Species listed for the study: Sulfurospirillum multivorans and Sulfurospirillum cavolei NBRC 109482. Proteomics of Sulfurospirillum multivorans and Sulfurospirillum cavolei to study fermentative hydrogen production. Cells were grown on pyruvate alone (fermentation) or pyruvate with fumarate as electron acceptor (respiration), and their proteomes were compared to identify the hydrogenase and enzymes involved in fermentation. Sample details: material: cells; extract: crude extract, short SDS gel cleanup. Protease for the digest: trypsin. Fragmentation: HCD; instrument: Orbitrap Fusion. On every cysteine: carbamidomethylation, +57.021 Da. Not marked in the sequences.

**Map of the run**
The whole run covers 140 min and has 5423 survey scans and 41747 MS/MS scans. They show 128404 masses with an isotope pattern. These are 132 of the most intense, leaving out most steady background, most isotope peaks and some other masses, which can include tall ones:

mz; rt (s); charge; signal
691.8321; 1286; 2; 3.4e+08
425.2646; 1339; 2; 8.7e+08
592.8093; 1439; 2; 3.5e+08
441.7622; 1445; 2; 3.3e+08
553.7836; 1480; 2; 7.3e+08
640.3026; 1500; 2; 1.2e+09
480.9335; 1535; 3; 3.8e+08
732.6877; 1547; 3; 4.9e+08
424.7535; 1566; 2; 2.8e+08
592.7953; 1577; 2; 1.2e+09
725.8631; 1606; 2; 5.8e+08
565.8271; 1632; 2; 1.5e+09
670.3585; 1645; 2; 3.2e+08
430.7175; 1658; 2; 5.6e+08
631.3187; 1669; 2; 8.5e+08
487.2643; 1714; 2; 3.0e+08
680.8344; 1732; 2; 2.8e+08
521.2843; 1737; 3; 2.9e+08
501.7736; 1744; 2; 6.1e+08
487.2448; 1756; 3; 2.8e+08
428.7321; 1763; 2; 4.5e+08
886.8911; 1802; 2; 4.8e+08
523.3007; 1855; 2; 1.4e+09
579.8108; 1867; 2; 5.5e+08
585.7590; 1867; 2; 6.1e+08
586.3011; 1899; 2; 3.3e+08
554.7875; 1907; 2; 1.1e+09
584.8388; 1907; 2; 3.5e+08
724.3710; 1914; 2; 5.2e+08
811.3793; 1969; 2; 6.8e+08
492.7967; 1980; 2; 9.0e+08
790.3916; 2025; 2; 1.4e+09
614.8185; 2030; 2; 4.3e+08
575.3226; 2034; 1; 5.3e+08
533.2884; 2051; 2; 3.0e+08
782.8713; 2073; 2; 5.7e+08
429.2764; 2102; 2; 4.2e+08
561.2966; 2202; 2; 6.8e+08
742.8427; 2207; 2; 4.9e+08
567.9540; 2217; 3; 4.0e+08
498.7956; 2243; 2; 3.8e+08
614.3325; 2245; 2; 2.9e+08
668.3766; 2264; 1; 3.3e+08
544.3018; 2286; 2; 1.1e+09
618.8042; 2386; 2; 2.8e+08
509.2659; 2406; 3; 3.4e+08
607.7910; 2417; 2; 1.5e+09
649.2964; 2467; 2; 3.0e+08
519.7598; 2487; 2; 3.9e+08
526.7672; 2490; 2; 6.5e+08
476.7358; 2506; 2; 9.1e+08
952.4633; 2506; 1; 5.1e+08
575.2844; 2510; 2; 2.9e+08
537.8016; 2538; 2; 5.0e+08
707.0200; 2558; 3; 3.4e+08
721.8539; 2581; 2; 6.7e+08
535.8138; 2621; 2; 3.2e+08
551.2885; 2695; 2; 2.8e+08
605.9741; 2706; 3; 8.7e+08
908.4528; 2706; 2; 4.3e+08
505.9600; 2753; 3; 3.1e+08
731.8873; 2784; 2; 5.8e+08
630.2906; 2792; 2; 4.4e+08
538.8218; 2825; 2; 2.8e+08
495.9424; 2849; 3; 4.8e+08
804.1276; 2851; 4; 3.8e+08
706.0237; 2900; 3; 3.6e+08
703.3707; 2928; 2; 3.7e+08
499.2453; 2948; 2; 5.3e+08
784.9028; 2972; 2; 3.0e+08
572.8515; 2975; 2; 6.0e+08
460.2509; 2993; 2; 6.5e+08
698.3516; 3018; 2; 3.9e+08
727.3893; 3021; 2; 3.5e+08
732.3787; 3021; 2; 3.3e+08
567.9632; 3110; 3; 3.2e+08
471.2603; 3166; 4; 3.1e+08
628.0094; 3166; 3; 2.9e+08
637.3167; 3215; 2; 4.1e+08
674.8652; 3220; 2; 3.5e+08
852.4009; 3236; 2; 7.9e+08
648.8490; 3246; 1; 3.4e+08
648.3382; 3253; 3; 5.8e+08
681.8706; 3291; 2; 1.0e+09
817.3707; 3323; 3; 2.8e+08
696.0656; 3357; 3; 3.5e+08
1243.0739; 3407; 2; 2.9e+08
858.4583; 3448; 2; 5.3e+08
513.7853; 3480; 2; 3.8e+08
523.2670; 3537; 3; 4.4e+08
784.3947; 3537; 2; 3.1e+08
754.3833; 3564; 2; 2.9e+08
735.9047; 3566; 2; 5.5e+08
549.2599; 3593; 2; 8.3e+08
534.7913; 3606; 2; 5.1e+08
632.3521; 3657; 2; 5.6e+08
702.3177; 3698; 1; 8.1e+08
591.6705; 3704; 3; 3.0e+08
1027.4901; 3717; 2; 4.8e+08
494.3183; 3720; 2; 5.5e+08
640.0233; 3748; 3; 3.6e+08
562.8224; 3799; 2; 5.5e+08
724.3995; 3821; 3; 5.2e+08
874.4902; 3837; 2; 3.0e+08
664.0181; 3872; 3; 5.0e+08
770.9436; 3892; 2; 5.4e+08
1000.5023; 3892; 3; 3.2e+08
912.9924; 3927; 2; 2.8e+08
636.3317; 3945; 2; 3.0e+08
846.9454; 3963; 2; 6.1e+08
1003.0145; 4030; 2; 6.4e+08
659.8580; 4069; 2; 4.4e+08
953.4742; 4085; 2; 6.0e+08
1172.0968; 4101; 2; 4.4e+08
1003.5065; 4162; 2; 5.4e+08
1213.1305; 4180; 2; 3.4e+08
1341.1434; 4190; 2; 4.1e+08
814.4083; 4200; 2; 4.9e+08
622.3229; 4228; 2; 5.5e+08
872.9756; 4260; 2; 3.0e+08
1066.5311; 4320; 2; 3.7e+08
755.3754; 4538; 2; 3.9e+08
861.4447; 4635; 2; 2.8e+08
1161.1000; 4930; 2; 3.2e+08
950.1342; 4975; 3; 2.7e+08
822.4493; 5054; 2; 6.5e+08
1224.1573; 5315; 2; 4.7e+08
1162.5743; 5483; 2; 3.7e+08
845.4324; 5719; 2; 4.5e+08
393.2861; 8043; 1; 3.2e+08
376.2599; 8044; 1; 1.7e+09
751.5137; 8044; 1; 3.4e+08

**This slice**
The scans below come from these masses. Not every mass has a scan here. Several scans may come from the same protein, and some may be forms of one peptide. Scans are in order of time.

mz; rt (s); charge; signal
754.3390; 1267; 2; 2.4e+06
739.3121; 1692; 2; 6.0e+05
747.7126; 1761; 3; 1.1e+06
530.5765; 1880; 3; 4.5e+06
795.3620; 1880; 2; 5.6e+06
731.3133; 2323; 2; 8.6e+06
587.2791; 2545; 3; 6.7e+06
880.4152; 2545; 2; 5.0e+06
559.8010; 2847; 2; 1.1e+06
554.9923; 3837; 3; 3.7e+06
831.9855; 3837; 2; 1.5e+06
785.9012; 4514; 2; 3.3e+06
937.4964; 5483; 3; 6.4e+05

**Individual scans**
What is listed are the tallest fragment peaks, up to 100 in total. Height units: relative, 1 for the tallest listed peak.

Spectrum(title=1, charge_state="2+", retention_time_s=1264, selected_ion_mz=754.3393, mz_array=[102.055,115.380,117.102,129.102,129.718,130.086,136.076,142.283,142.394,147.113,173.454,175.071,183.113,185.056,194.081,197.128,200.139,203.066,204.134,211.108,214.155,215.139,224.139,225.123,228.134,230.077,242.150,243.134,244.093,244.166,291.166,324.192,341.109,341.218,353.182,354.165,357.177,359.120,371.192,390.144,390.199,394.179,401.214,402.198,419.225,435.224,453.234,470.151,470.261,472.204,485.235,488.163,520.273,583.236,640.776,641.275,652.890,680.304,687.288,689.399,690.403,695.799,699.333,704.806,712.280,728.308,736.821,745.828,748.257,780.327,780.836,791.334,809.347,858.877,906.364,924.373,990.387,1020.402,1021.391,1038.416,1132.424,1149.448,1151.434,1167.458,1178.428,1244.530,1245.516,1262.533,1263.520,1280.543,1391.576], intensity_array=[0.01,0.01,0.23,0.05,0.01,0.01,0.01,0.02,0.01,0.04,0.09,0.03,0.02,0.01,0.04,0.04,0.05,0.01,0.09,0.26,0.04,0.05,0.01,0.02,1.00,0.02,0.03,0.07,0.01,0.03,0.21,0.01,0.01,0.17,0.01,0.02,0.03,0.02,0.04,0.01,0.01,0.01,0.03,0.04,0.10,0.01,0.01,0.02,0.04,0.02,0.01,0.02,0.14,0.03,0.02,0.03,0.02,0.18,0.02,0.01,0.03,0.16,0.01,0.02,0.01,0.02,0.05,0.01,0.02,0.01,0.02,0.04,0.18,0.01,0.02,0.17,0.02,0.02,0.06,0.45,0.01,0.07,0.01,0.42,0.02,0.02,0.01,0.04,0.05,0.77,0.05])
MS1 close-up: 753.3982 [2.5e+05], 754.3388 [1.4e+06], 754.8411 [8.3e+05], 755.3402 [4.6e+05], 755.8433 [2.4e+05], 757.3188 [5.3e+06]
Peptide: VQLENDECTQSGK
Match probability: 99%
Lower-ranked matches: n/a
Source protein: Protoporphyrinogen IX oxidase (SMUL_0819, A0AA86E1S9)
What each peak is:
imm(E)	102.055
y1-H2O	129.102
y1-NH3	130.086
y1	147.113
a2	200.139
y2	204.134
b2-NH3	211.108
internal QL-CO	214.155
internal LE-CO	215.139
internal LE-H2O	225.123
b2	228.134
internal ND	230.077
internal QL	242.150
internal LE	243.134
internal EN	244.093
y3	291.166
b3-NH3	324.192
internal END-H2O	341.109
b3	341.218
internal QLE-H2O	353.182
internal LEN	357.177
internal END	359.120
internal QLE	371.192
internal CTQ	390.144
y4-H2O	401.214
y4-NH3	402.198
y4	419.225
b4-NH3	453.234
b4	470.261
internal LEND	472.204
internal QLEN	485.235
internal ENDE	488.163
y5	520.273
y11 2+	640.776
y6	680.304
y12-H2O 2+	695.799
b6	699.333
y12 2+	704.806
p-NH3 2+	745.828
y7-H2O	791.334
y7	809.347
y8-H2O	906.364
y8	924.373
y9-H2O	1020.402
y9-NH3	1021.391
y9	1038.416
y10-H2O	1149.448
y10	1167.458
y11-H2O	1262.533
y11-NH3	1263.520
y11	1280.543
y12-NH3	1391.576

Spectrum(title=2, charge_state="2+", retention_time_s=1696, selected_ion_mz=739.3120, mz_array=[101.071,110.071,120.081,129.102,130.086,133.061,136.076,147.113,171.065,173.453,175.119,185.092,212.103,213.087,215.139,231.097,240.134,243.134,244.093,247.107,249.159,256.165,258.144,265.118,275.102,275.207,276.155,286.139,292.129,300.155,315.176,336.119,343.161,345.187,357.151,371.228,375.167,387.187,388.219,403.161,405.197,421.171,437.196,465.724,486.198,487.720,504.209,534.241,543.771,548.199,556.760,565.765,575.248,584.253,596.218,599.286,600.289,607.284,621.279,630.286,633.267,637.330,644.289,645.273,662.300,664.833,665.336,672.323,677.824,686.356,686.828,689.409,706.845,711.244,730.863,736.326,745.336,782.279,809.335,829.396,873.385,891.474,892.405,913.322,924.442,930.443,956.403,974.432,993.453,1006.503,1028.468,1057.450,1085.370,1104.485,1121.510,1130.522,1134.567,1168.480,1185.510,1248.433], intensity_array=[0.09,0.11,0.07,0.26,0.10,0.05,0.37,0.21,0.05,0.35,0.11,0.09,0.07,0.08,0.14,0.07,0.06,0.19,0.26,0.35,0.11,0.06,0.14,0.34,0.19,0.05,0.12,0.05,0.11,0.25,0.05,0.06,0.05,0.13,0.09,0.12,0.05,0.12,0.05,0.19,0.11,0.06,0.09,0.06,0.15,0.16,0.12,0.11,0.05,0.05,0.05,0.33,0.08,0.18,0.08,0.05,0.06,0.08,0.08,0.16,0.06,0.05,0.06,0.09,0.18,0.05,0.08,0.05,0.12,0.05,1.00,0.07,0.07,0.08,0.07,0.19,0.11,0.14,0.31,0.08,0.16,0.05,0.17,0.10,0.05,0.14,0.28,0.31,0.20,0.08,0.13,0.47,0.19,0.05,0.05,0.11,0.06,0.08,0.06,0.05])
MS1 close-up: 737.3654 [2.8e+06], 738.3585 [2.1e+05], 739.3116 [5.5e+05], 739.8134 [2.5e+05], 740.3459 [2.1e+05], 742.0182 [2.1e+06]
Peptide: EYQTFM[+15.9949]QEEEK
Match probability: 99%
Lower-ranked matches: n/a
Source protein: Tricarboxylate transport protein TctC (SMUL_2356, A0AA86AQ45)
What each peak is:
imm(Q)	101.071
imm(F)	120.081
y1-H2O	129.102
y1-NH3	130.086
imm(Y)	136.076
y1	147.113
y2-H2O	258.144
a2	265.118
b2-H2O	275.102
y2	276.155
y3-H2O	387.187
b3-H2O	403.161
y3	405.197
b3	421.171
b4-H2O	504.209
y4	534.241
y9-H2O 2+	584.253
y5-H2O	644.289
y5-NH3	645.273
y5	662.300
y6-CH4SO	745.336
y6	809.335
y7-CH4SO	892.405
y7	956.403
y8-CH4SO	993.453
y8	1057.450
y9-CH4SO	1121.510
y9-NH3	1168.480
y9	1185.510

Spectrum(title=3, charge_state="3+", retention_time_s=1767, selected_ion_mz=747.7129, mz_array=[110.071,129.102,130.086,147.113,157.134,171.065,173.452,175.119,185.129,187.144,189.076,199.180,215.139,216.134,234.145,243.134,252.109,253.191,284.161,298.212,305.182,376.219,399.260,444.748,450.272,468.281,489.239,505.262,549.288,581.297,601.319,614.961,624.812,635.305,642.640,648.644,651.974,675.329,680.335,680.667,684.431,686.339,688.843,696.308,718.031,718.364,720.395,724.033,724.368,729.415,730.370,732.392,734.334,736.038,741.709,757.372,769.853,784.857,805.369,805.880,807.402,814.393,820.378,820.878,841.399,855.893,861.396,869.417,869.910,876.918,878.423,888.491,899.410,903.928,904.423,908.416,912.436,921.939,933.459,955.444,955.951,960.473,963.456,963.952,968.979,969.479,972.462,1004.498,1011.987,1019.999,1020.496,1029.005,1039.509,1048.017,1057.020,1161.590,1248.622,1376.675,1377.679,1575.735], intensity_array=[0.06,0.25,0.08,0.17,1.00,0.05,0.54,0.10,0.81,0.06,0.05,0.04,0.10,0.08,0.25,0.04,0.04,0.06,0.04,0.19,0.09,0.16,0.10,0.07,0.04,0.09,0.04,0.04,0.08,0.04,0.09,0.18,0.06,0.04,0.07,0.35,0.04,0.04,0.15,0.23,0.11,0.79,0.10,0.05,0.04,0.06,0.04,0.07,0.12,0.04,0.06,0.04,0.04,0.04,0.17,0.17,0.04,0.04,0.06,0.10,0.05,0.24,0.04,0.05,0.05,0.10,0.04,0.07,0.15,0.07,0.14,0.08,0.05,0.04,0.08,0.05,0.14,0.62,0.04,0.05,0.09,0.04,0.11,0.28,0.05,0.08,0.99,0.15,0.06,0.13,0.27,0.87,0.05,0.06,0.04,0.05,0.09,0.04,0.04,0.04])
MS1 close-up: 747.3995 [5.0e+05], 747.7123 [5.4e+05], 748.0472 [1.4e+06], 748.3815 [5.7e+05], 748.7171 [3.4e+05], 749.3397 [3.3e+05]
Peptide: AILTSQNHQSGTDRINEAASK
Match probability: 99%
Lower-ranked matches: n/a
Source protein: 3-deoxy-manno-octulosonate cytidylyltransferase (kdsB, A0AA86AMU5)
What each peak is:
imm(H)	110.071
y1-H2O	129.102
y1-NH3	130.086
y1	147.113
a2	157.134
b2	185.129
internal LT-CO	187.144
internal LT	215.139
y2-H2O	216.134
y2	234.145
internal NH	252.109
b3	298.212
y3	305.182
y4	376.219
b4	399.260
y8 2+	444.748
b5-H2O	468.281
y5	505.262
y11 2+	581.297
y12 2+	624.812
y18 3+	648.644
y13-NH3 2+	680.335
y19 3+	686.339
y13 2+	688.843
y20 3+	724.033
y20 3+ M+1	724.368
y7	732.392
p-H2O 3+	741.709
y14 2+	757.372
y15-NH3 2+	805.880
y15 2+	814.393
y16-H2O 2+	869.417
y16-NH3 2+	869.910
y16 2+	878.423
y8	888.491
y17 2+	921.939
b17 2+	933.459
b18-NH3 2+	960.473
y18-H2O 2+	963.456
y18-NH3 2+	963.952
b18 2+	968.979
b18 2+ M+1	969.479
y18 2+	972.462
b19 2+	1004.498
y19-H2O 2+	1019.999
y19-NH3 2+	1020.496
y19 2+	1029.005
b20 2+	1048.017
y11	1161.590
y12	1248.622
y13	1376.675
y13 M+1	1377.679

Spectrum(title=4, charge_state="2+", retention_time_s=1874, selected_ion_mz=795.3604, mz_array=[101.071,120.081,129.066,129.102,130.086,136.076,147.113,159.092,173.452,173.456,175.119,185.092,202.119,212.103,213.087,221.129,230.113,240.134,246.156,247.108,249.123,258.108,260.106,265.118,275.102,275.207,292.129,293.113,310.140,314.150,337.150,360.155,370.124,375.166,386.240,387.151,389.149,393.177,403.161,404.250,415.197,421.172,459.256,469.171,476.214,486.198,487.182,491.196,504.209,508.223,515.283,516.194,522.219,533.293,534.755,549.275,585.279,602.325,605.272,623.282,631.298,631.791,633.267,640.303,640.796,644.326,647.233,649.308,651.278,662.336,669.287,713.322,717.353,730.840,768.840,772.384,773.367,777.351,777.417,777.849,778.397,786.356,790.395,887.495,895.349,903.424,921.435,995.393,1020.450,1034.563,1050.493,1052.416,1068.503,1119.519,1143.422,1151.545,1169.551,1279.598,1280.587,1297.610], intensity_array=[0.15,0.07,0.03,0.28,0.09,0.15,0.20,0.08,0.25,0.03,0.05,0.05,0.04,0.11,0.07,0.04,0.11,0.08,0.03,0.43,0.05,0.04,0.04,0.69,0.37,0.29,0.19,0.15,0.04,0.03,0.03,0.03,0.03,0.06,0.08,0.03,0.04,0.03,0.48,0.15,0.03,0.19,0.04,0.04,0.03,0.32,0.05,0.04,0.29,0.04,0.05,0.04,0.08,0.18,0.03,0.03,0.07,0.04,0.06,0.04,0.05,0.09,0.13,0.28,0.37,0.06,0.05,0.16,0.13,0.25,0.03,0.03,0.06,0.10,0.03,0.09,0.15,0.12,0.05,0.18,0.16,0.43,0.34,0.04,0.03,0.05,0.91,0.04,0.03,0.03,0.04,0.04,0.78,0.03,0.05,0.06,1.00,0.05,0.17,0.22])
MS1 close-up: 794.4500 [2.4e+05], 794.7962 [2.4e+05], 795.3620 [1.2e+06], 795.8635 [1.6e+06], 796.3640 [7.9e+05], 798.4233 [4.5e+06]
Against scan 2, this peptide measures about 112.10 Da heavier. Shared peaks include scan 2's b3 and y1. Shifted by that mass: that scan's y6 to 921.435 (y7 here), y7 to 1068.503 (y8 here), y8 to 1169.551 (y9 here), y9 to 1297.610 (y10 here).
Peptide: EYQTFMQEEEKK
Match probability: 99%
Lower-ranked matches: n/a
Source protein: Tricarboxylate transport protein TctC (SMUL_2356, A0AA86AQ45)
What each peak is:
imm(Q)	101.071
imm(F)	120.081
y1-H2O	129.102
y1-NH3	130.086
imm(Y)	136.076
y1	147.113
internal QT-CO	202.119
internal QT-H2O	212.103
internal TF-CO	221.129
internal QT	230.113
internal TF	249.123
internal QE	258.108
internal MQ	260.106
a2	265.118
b2-H2O	275.102
y2	275.207
internal YQ	292.129
b2	293.113
y3-H2O	386.240
internal QEE	387.151
internal MQE	389.149
a3	393.177
b3-H2O	403.161
y3	404.250
b3	421.172
b4-H2O	504.209
internal QTFM	508.223
y4-H2O	515.283
internal QEEE	516.194
b4	522.219
y4	533.293
y8 2+	534.755
y9 2+	585.279
y10-H2O 2+	640.303
y10-NH3 2+	640.796
y5-H2O	644.326
y10 2+	649.308
b5-H2O	651.278
y5	662.336
b5	669.287
y11 2+	730.840
y6-H2O	772.384
y6-NH3	773.367
p-H2O 2+	786.356
y6	790.395
y7-H2O	903.424
y7	921.435
y8-H2O	1050.493
y8	1068.503
y9-H2O	1151.545
y9	1169.551
y10-H2O	1279.598
y10-NH3	1280.587
y10	1297.610

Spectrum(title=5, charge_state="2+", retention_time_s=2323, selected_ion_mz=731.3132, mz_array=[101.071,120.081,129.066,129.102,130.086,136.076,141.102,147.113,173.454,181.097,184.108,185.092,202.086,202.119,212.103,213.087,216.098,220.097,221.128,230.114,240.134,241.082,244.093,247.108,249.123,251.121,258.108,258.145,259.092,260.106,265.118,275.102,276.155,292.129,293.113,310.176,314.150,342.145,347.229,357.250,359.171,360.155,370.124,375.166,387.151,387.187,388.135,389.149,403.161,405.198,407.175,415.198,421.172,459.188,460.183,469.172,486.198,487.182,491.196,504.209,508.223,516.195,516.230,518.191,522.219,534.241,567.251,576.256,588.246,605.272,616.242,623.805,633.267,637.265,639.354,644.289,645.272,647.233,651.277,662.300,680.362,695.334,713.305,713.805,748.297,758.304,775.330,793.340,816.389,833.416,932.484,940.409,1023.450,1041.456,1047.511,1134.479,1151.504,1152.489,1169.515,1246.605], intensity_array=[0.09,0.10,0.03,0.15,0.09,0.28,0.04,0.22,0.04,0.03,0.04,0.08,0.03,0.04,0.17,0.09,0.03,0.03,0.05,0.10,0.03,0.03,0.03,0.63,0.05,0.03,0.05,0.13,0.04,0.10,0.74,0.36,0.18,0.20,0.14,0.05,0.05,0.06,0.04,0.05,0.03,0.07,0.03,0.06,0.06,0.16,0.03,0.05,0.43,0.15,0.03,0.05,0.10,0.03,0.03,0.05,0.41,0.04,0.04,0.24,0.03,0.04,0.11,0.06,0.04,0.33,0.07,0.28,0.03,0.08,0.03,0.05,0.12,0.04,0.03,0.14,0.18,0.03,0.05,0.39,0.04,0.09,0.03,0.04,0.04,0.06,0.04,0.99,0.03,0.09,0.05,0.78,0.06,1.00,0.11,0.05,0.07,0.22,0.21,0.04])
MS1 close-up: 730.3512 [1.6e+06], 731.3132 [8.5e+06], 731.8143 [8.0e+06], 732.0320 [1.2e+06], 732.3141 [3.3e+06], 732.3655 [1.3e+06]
Against scan 2, this peptide measures about 16.00 Da lighter. Shared peaks include scan 2's b3, y1, y2, y3, y4 and y5. Moved by the same mass: that scan's y6 to 793.340, y7 to 940.409, y8 to 1041.456, y9 to 1169.515.
Peptide: EYQTFMQEEEK
Match probability: 99%
Lower-ranked matches: n/a
Source protein: Tricarboxylate transport protein TctC (SMUL_2356, A0AA86AQ45)
What each peak is:
imm(Q)	101.071
imm(F)	120.081
y1-H2O	129.102
y1-NH3	130.086
imm(Y)	136.076
y1	147.113
internal QT-CO	202.119
internal QT-H2O	212.103
internal TF-CO	221.128
internal QT	230.114
internal EE-H2O	241.082
internal TF	249.123
internal QE	258.108
y2-H2O	258.145
internal EE	259.092
internal MQ	260.106
a2	265.118
b2-H2O	275.102
y2	276.155
internal YQ	292.129
b2	293.113
internal EEE-H2O	370.124
internal QEE	387.151
y3-H2O	387.187
internal EEE	388.135
internal MQE	389.149
b3-H2O	403.161
y3	405.198
internal FMQ	407.175
b3	421.172
b4-H2O	504.209
internal QTFM	508.223
internal QEEE	516.195
y4-H2O	516.230
internal MQEE	518.191
b4	522.219
y4	534.241
y9-H2O 2+	576.256
y5-H2O	644.289
y5-NH3	645.272
b5-H2O	651.277
y5	662.300
y6-H2O	775.330
y6	793.340
y7	940.409
y8-H2O	1023.450
y8	1041.456
y9-H2O	1151.504
y9-NH3	1152.489
y9	1169.515

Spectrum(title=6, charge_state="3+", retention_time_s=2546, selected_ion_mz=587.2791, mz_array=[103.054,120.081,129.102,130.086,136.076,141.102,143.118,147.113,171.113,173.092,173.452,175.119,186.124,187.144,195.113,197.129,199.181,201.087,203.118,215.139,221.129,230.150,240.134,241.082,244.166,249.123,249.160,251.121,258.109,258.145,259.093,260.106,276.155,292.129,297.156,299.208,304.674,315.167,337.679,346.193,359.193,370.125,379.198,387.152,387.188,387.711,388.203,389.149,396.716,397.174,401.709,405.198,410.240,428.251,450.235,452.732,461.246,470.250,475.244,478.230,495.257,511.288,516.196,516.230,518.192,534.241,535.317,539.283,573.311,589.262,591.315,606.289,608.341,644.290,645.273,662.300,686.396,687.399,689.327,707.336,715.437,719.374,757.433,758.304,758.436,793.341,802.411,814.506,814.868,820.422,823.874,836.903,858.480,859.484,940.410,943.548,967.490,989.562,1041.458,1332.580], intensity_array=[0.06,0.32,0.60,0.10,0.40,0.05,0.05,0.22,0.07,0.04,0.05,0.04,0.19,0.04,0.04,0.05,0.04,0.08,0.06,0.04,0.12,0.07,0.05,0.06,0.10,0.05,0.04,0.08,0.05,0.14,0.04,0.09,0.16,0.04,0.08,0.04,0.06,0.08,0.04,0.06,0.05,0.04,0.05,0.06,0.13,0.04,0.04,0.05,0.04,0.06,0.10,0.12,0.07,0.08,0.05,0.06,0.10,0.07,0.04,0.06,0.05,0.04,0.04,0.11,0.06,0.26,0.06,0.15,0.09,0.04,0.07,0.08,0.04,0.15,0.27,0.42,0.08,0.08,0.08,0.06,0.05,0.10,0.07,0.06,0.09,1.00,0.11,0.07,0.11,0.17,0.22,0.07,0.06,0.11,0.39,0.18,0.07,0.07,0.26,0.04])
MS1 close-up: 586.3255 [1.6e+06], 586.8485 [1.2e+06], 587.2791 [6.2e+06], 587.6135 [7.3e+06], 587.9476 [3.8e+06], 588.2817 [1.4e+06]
Compared with scan 5, the neutral mass is about 298.20 Da heavier. Recurring here: that scan's y1, y2, y3, y4, y5, y6, y7 and y8. Moved by the same mass: scan 5's b2 to 591.315 (b5 here), b3 to 719.374 (b6 here), b4 to 820.422 (b7 here).
Peptide: IGKEYQTFMQEEEK
Match probability: 99%
Lower-ranked matches: n/a
Source protein: Tricarboxylate transport protein TctC (SMUL_2356, A0AA86AQ45)
What each peak is:
imm(F)	120.081
y1-H2O	129.102
y1-NH3	130.086
imm(Y)	136.076
b3-H2O 2+	141.102
a2	143.118
y1	147.113
b2	171.113
internal GK	186.124
internal TF-CO	221.129
internal EE-H2O	241.082
internal TF	249.123
internal QE	258.109
y2-H2O	258.145
internal EE	259.093
internal MQ	260.106
y2	276.155
internal YQ	292.129
internal GKE-H2O	297.156
b3	299.208
internal GKE	315.167
internal QEE	387.152
y3-H2O	387.188
internal MQE	389.149
y6 2+	397.174
b7-H2O 2+	401.709
y3	405.198
b4-H2O	410.240
b4	428.251
b8-H2O 2+	475.244
internal GKEY	478.230
internal QEEE	516.196
y4-H2O	516.230
internal MQEE	518.192
y4	534.241
b5	591.315
y5-H2O	644.290
y5-NH3	645.273
y5	662.300
b6	719.374
y6	793.341
b7-H2O	802.411
y13-H2O 2+	814.868
b7	820.422
y13 2+	823.874
y7	940.410
b8	967.490
y8	1041.458
y10	1332.580
Probable co-eluting peptide: EALTAIVNNAR (2+), giving y1 175.119, b2 201.087, y5 573.311, y6 686.396, y7 757.433, y8 858.480

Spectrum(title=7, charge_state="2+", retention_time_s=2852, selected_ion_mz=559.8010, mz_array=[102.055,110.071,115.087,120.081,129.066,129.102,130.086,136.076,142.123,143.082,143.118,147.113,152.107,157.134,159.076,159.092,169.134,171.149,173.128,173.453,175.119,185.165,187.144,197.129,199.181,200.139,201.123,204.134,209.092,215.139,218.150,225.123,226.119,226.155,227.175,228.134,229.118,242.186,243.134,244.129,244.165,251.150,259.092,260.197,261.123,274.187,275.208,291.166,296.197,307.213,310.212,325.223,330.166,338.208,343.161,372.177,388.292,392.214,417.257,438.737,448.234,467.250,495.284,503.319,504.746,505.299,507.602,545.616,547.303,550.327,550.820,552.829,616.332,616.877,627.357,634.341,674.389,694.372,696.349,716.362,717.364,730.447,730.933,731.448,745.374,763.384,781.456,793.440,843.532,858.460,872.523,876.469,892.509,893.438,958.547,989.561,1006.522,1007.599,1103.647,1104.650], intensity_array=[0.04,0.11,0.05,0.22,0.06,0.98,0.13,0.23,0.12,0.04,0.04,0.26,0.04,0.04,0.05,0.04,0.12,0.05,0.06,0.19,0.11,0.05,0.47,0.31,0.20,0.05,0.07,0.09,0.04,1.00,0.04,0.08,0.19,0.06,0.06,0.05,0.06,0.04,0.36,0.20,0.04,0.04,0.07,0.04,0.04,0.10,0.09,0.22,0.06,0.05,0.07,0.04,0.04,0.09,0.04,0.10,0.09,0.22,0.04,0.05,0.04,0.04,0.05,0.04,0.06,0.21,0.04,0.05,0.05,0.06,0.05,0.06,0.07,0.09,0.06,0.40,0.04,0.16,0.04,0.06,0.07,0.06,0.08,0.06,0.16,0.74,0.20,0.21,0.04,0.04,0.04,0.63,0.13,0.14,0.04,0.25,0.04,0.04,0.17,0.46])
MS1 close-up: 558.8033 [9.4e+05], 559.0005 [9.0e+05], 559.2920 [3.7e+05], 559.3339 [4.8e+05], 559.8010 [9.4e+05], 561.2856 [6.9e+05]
Peptide: EIIEELTSGK
Match probability: 99%
Lower-ranked matches: n/a
Source protein: Sulfate adenylyltransferase subunit 2 (cysD, A0AA86APZ6)
What each peak is:
a1	102.055
y1-H2O	129.102
y1-NH3	130.086
y1	147.113
y2	204.134
a2	215.139
b2-H2O	225.123
b2	243.134
y3	291.166
b3-H2O	338.208
internal IEE	372.177
y4	392.214
y8 2+	438.737
b4-H2O	467.250
y9 2+	495.284
y5	505.299
y6-H2O	616.332
y6	634.341
y7-H2O	745.374
y7	763.384
y8-H2O	858.460
y8	876.469
y9	989.561

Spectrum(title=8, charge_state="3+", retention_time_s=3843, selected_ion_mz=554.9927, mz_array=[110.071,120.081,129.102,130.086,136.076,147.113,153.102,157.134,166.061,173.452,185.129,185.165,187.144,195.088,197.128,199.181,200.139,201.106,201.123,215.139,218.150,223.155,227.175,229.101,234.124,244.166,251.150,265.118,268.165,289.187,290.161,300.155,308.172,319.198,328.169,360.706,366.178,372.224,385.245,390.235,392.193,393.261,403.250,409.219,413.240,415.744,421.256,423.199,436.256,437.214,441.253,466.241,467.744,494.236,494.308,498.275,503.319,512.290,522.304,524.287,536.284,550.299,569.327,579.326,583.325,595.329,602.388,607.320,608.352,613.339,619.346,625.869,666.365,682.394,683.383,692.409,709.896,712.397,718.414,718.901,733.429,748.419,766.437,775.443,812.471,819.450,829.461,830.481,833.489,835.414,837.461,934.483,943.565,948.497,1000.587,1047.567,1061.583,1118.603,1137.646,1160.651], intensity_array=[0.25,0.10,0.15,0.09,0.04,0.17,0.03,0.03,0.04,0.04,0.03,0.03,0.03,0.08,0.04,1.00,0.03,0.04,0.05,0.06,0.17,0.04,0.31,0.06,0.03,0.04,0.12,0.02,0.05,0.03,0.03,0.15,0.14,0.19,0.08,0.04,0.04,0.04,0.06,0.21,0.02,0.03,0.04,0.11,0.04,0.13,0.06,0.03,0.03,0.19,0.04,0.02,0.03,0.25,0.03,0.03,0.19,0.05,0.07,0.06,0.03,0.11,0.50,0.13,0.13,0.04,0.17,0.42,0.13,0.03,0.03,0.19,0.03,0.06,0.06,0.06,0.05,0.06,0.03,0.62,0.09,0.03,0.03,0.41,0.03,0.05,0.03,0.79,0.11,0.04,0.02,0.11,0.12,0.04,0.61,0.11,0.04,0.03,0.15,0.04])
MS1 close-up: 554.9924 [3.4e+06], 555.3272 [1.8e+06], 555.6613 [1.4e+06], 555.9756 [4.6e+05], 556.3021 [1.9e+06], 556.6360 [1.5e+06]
Peptide: ILADIHGLPMVIATAK
Match probability: 99%
Lower-ranked matches: n/a
Source protein: 3-deoxy-manno-octulosonate cytidylyltransferase (kdsB, A0AA86AMU5)
What each peak is:
imm(H)	110.071
y1-H2O	129.102
y1-NH3	130.086
y1	147.113
internal LA-CO	157.134
internal LA	185.129
internal HG	195.088
a2	199.181
y2-H2O	200.139
internal PM-CO	201.106
y2-NH3	201.123
y2	218.150
internal IH-CO	223.155
b2	227.175
internal PM	229.101
internal IH	251.150
internal GLP	268.165
internal LAD	300.155
internal IHG	308.172
y3	319.198
internal PMV	328.169
b7 2+	360.706
internal DIH	366.178
y4-H2O	372.224
a4	385.245
y4	390.235
b4	413.240
y8 2+	415.744
internal IHGL	421.256
internal DIHG	423.199
internal ADIH	437.214
internal LPMV	441.253
y5	503.319
internal PMVIA	512.290
y11 2+	569.327
y6	602.388
internal PMVIAT	613.339
y12 2+	625.869
y13 2+	683.383
y14-H2O 2+	709.896
y14 2+	718.901
y7	733.429
y15-H2O 2+	766.437
y15 2+	775.443
y8-H2O	812.471
y8	830.481
b8	833.489
y9	943.565
y10	1000.587
b10	1061.583
y11	1137.646
b11	1160.651

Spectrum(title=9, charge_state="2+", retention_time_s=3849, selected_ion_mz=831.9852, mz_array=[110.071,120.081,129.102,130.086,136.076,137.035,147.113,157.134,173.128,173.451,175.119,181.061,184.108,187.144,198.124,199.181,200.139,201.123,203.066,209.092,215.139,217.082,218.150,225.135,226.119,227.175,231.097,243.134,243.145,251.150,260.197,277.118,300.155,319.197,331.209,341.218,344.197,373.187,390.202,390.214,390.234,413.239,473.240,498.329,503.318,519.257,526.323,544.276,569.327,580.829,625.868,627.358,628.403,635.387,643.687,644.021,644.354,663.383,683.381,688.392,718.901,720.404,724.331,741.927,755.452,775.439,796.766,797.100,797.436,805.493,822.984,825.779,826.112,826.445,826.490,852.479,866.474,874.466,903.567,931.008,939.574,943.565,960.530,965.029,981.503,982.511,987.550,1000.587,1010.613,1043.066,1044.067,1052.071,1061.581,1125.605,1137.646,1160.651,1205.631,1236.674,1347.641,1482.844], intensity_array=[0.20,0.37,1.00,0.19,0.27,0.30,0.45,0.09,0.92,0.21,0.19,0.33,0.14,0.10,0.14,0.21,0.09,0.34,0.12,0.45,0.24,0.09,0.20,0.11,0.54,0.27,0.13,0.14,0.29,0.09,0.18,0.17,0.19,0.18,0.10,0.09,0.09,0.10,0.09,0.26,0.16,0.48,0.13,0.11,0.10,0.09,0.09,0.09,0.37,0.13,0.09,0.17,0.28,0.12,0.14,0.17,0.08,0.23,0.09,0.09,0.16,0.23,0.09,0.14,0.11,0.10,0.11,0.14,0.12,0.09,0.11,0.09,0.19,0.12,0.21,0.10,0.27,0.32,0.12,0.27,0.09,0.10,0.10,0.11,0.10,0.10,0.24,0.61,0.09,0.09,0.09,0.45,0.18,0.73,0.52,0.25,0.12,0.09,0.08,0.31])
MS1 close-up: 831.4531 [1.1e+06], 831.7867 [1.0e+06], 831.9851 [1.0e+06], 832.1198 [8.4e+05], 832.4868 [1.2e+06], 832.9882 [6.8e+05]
Same neutral mass as scan 8, at another charge and at about the same time. Recurring here: scan 8's y9, y10, y11, y11 2+, y12 2+, y13 2+, y14 2+ and y15 2+.
Peptide: ILADIHGLPMVIATAK
Match probability: 99%
Lower-ranked matches: n/a
Source protein: 3-deoxy-manno-octulosonate cytidylyltransferase (kdsB, A0AA86AMU5)
What each peak is:
imm(H)	110.071
y1-H2O	129.102
y1-NH3	130.086
y1	147.113
a2	199.181
y2-H2O	200.139
y2-NH3	201.123
y2	218.150
b2	227.175
internal LAD	300.155
y3	319.197
y4	390.234
b4	413.239
a5	498.329
y5	503.318
b5	526.323
y11 2+	569.327
b11 2+	580.829
y12 2+	625.868
a6	635.387
b6	663.383
y13 2+	683.381
y14 2+	718.901
b7	720.404
y15 2+	775.439
p-H2O 2+	822.984
y9	943.565
y10	1000.587
b10	1061.581
y11	1137.646
b11	1160.651

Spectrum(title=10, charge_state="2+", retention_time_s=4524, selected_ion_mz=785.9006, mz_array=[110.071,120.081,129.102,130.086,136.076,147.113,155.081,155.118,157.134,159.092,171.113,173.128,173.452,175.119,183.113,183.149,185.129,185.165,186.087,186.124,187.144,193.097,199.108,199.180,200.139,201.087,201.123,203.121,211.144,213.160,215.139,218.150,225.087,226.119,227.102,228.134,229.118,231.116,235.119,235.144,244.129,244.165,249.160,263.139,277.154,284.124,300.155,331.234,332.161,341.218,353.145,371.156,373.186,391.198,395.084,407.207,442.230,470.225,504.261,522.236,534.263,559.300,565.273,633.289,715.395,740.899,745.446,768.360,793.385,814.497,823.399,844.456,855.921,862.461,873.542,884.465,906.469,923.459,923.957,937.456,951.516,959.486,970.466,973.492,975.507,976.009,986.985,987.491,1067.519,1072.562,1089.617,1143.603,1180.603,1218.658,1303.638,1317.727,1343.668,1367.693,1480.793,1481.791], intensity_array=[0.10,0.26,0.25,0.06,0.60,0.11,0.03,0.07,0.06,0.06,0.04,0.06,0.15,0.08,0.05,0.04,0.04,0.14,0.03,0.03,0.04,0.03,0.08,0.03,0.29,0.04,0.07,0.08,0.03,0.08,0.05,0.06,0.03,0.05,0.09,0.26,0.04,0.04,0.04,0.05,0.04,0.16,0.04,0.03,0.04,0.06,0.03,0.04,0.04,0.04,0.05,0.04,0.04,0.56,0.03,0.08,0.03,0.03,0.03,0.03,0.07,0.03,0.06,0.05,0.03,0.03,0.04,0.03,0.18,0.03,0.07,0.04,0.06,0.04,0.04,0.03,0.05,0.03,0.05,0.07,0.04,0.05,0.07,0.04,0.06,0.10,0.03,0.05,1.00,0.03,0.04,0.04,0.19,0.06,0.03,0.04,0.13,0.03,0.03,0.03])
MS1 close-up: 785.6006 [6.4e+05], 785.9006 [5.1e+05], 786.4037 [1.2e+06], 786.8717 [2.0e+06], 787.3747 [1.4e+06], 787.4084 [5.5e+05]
Peptide: NLYLPFSTIDMTR
Match probability: 99%
Lower-ranked matches: n/a
Source protein: Multidrug efflux transporter YajR-like (SMUL_2986, A0AA86AQS0)
What each peak is:
imm(F)	120.081
imm(Y)	136.076
y1	175.119
internal LP-CO	183.149
internal TI-CO	187.144
a2	200.139
internal ID-CO	201.123
internal LP	211.144
internal TI	215.139
b2	228.134
internal ID	229.118
internal LY-CO	249.160
internal LY	277.154
internal PFS	332.161
b3-H2O	373.186
b3	391.198
y3	407.207
y4	522.236
y9 2+	534.263
y7	823.399
y8	970.466
y9	1067.519
y10	1180.603
y11	1343.668

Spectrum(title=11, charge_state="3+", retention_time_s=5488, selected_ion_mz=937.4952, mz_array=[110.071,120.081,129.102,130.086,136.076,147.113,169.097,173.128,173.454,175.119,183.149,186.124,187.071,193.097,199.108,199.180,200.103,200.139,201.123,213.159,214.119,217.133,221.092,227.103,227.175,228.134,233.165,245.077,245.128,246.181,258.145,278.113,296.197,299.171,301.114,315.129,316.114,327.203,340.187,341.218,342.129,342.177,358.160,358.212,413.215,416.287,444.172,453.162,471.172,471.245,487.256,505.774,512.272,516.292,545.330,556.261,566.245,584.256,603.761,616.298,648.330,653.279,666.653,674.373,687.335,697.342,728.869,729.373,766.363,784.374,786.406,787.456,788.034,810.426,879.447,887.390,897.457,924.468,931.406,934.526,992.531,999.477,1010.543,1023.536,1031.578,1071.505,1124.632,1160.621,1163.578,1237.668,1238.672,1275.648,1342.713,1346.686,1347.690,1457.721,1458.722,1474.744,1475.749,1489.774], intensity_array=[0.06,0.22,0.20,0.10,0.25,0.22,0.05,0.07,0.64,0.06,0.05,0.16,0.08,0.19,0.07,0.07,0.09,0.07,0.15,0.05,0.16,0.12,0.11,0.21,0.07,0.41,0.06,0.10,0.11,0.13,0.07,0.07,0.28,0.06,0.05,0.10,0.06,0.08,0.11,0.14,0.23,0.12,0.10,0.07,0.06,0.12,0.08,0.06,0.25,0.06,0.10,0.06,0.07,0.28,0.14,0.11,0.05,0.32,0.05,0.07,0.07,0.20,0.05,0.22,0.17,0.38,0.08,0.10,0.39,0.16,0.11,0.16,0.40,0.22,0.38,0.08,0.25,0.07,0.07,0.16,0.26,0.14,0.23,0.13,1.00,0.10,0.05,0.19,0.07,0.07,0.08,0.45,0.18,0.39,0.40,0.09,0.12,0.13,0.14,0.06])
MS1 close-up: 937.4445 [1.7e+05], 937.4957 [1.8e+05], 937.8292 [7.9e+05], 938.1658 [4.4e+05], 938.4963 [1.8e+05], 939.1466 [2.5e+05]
Peptide: LSLPEDEIIINVQADEPFIEEAVVK
Match probability: 99%
Lower-ranked matches: n/a
Source protein: 3-deoxy-manno-octulosonate cytidylyltransferase (kdsB, A0AA86AMU5)
What each peak is:
imm(F)	120.081
y1-H2O	129.102
y1-NH3	130.086
y1	147.113
y3 2+	173.128
internal NV-CO	186.124
internal AD	187.071
internal PE-CO	199.108
internal II-CO	199.180
internal QA	200.103
internal IN-CO	200.139
b2	201.123
internal NV	214.119
internal PF-CO	217.133
internal PE	227.103
internal II	227.175
internal IN	228.134
internal ED	245.077
internal PF	245.128
y2	246.181
b3-H2O	296.197
internal VQA	299.171
internal QAD	315.129
internal ADE	316.114
internal INV	327.203
internal LPE	340.187
internal IIN	341.218
internal PED	342.129
internal NVQ	342.177
internal DEI	358.160
internal PFI	358.212
internal NVQA	413.215
y4	416.287
internal QADE	444.172
internal PEDE	471.172
internal DEII	471.245
internal EPFI	487.256
y9 2+	516.292
y5	545.330
internal PEDEI	584.256
internal PFIEE	616.298
y6	674.373
internal PFIEEA	687.335
internal PEDEII	697.342
y13-H2O 2+	728.869
y13-H2O 2+ M+1	729.373
b7-H2O	766.363
b7	784.374
y7	787.456
b8-H2O	879.447
b8	897.457
y8	934.526
b9-H2O	992.531
b9	1010.543
y9	1031.578
y10	1160.621
b11	1237.668
b11 M+1	1238.672
y11	1275.648
y12	1346.686
y12 M+1	1347.690
y13-NH3	1457.721
y13-NH3 M+1	1458.722
y13	1474.744
y13 M+1	1475.749

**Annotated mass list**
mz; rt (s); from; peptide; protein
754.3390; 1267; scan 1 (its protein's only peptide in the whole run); VQLENDECTQSGK; Protoporphyrinogen IX oxidase (A0AA86E1S9) (rests on one peptide)
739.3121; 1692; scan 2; EYQTFM[+15.9949]QEEEK; Tricarboxylate transport protein TctC (A0AA86AQ45)
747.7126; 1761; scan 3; AILTSQNHQSGTDRINEAASK; kdsB
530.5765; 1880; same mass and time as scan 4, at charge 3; EYQTFMQEEEKK; Tricarboxylate transport protein TctC (A0AA86AQ45)
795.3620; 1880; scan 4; EYQTFMQEEEKK; Tricarboxylate transport protein TctC (A0AA86AQ45)
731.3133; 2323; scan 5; EYQTFMQEEEK; Tricarboxylate transport protein TctC (A0AA86AQ45)
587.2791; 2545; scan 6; IGKEYQTFMQEEEK; Tricarboxylate transport protein TctC (A0AA86AQ45)
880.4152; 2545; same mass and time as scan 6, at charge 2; IGKEYQTFMQEEEK; Tricarboxylate transport protein TctC (A0AA86AQ45)
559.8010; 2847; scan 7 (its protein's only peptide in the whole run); EIIEELTSGK; cysD (rests on one peptide)
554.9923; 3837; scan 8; ILADIHGLPMVIATAK; kdsB
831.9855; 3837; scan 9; ILADIHGLPMVIATAK; kdsB
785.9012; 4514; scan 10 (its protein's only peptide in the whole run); NLYLPFSTIDMTR; Multidrug efflux transporter YajR-like (A0AA86AQS0) (rests on one peptide)
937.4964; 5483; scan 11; LSLPEDEIIINVQADEPFIEEAVVK; kdsB

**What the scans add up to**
- Scans 2, 4, 5 and 6: 3 peptides of Tricarboxylate transport protein TctC (SMUL_2356, A0AA86AQ45). These scans cover residues 300-314 of its 326 residues.
- Scans 3, 8, 9 and 11: 3 peptides of 3-deoxy-manno-octulosonate cytidylyltransferase (kdsB, A0AA86AMU5). These scans cover residues 17-32 and 60-105 of its 234 residues.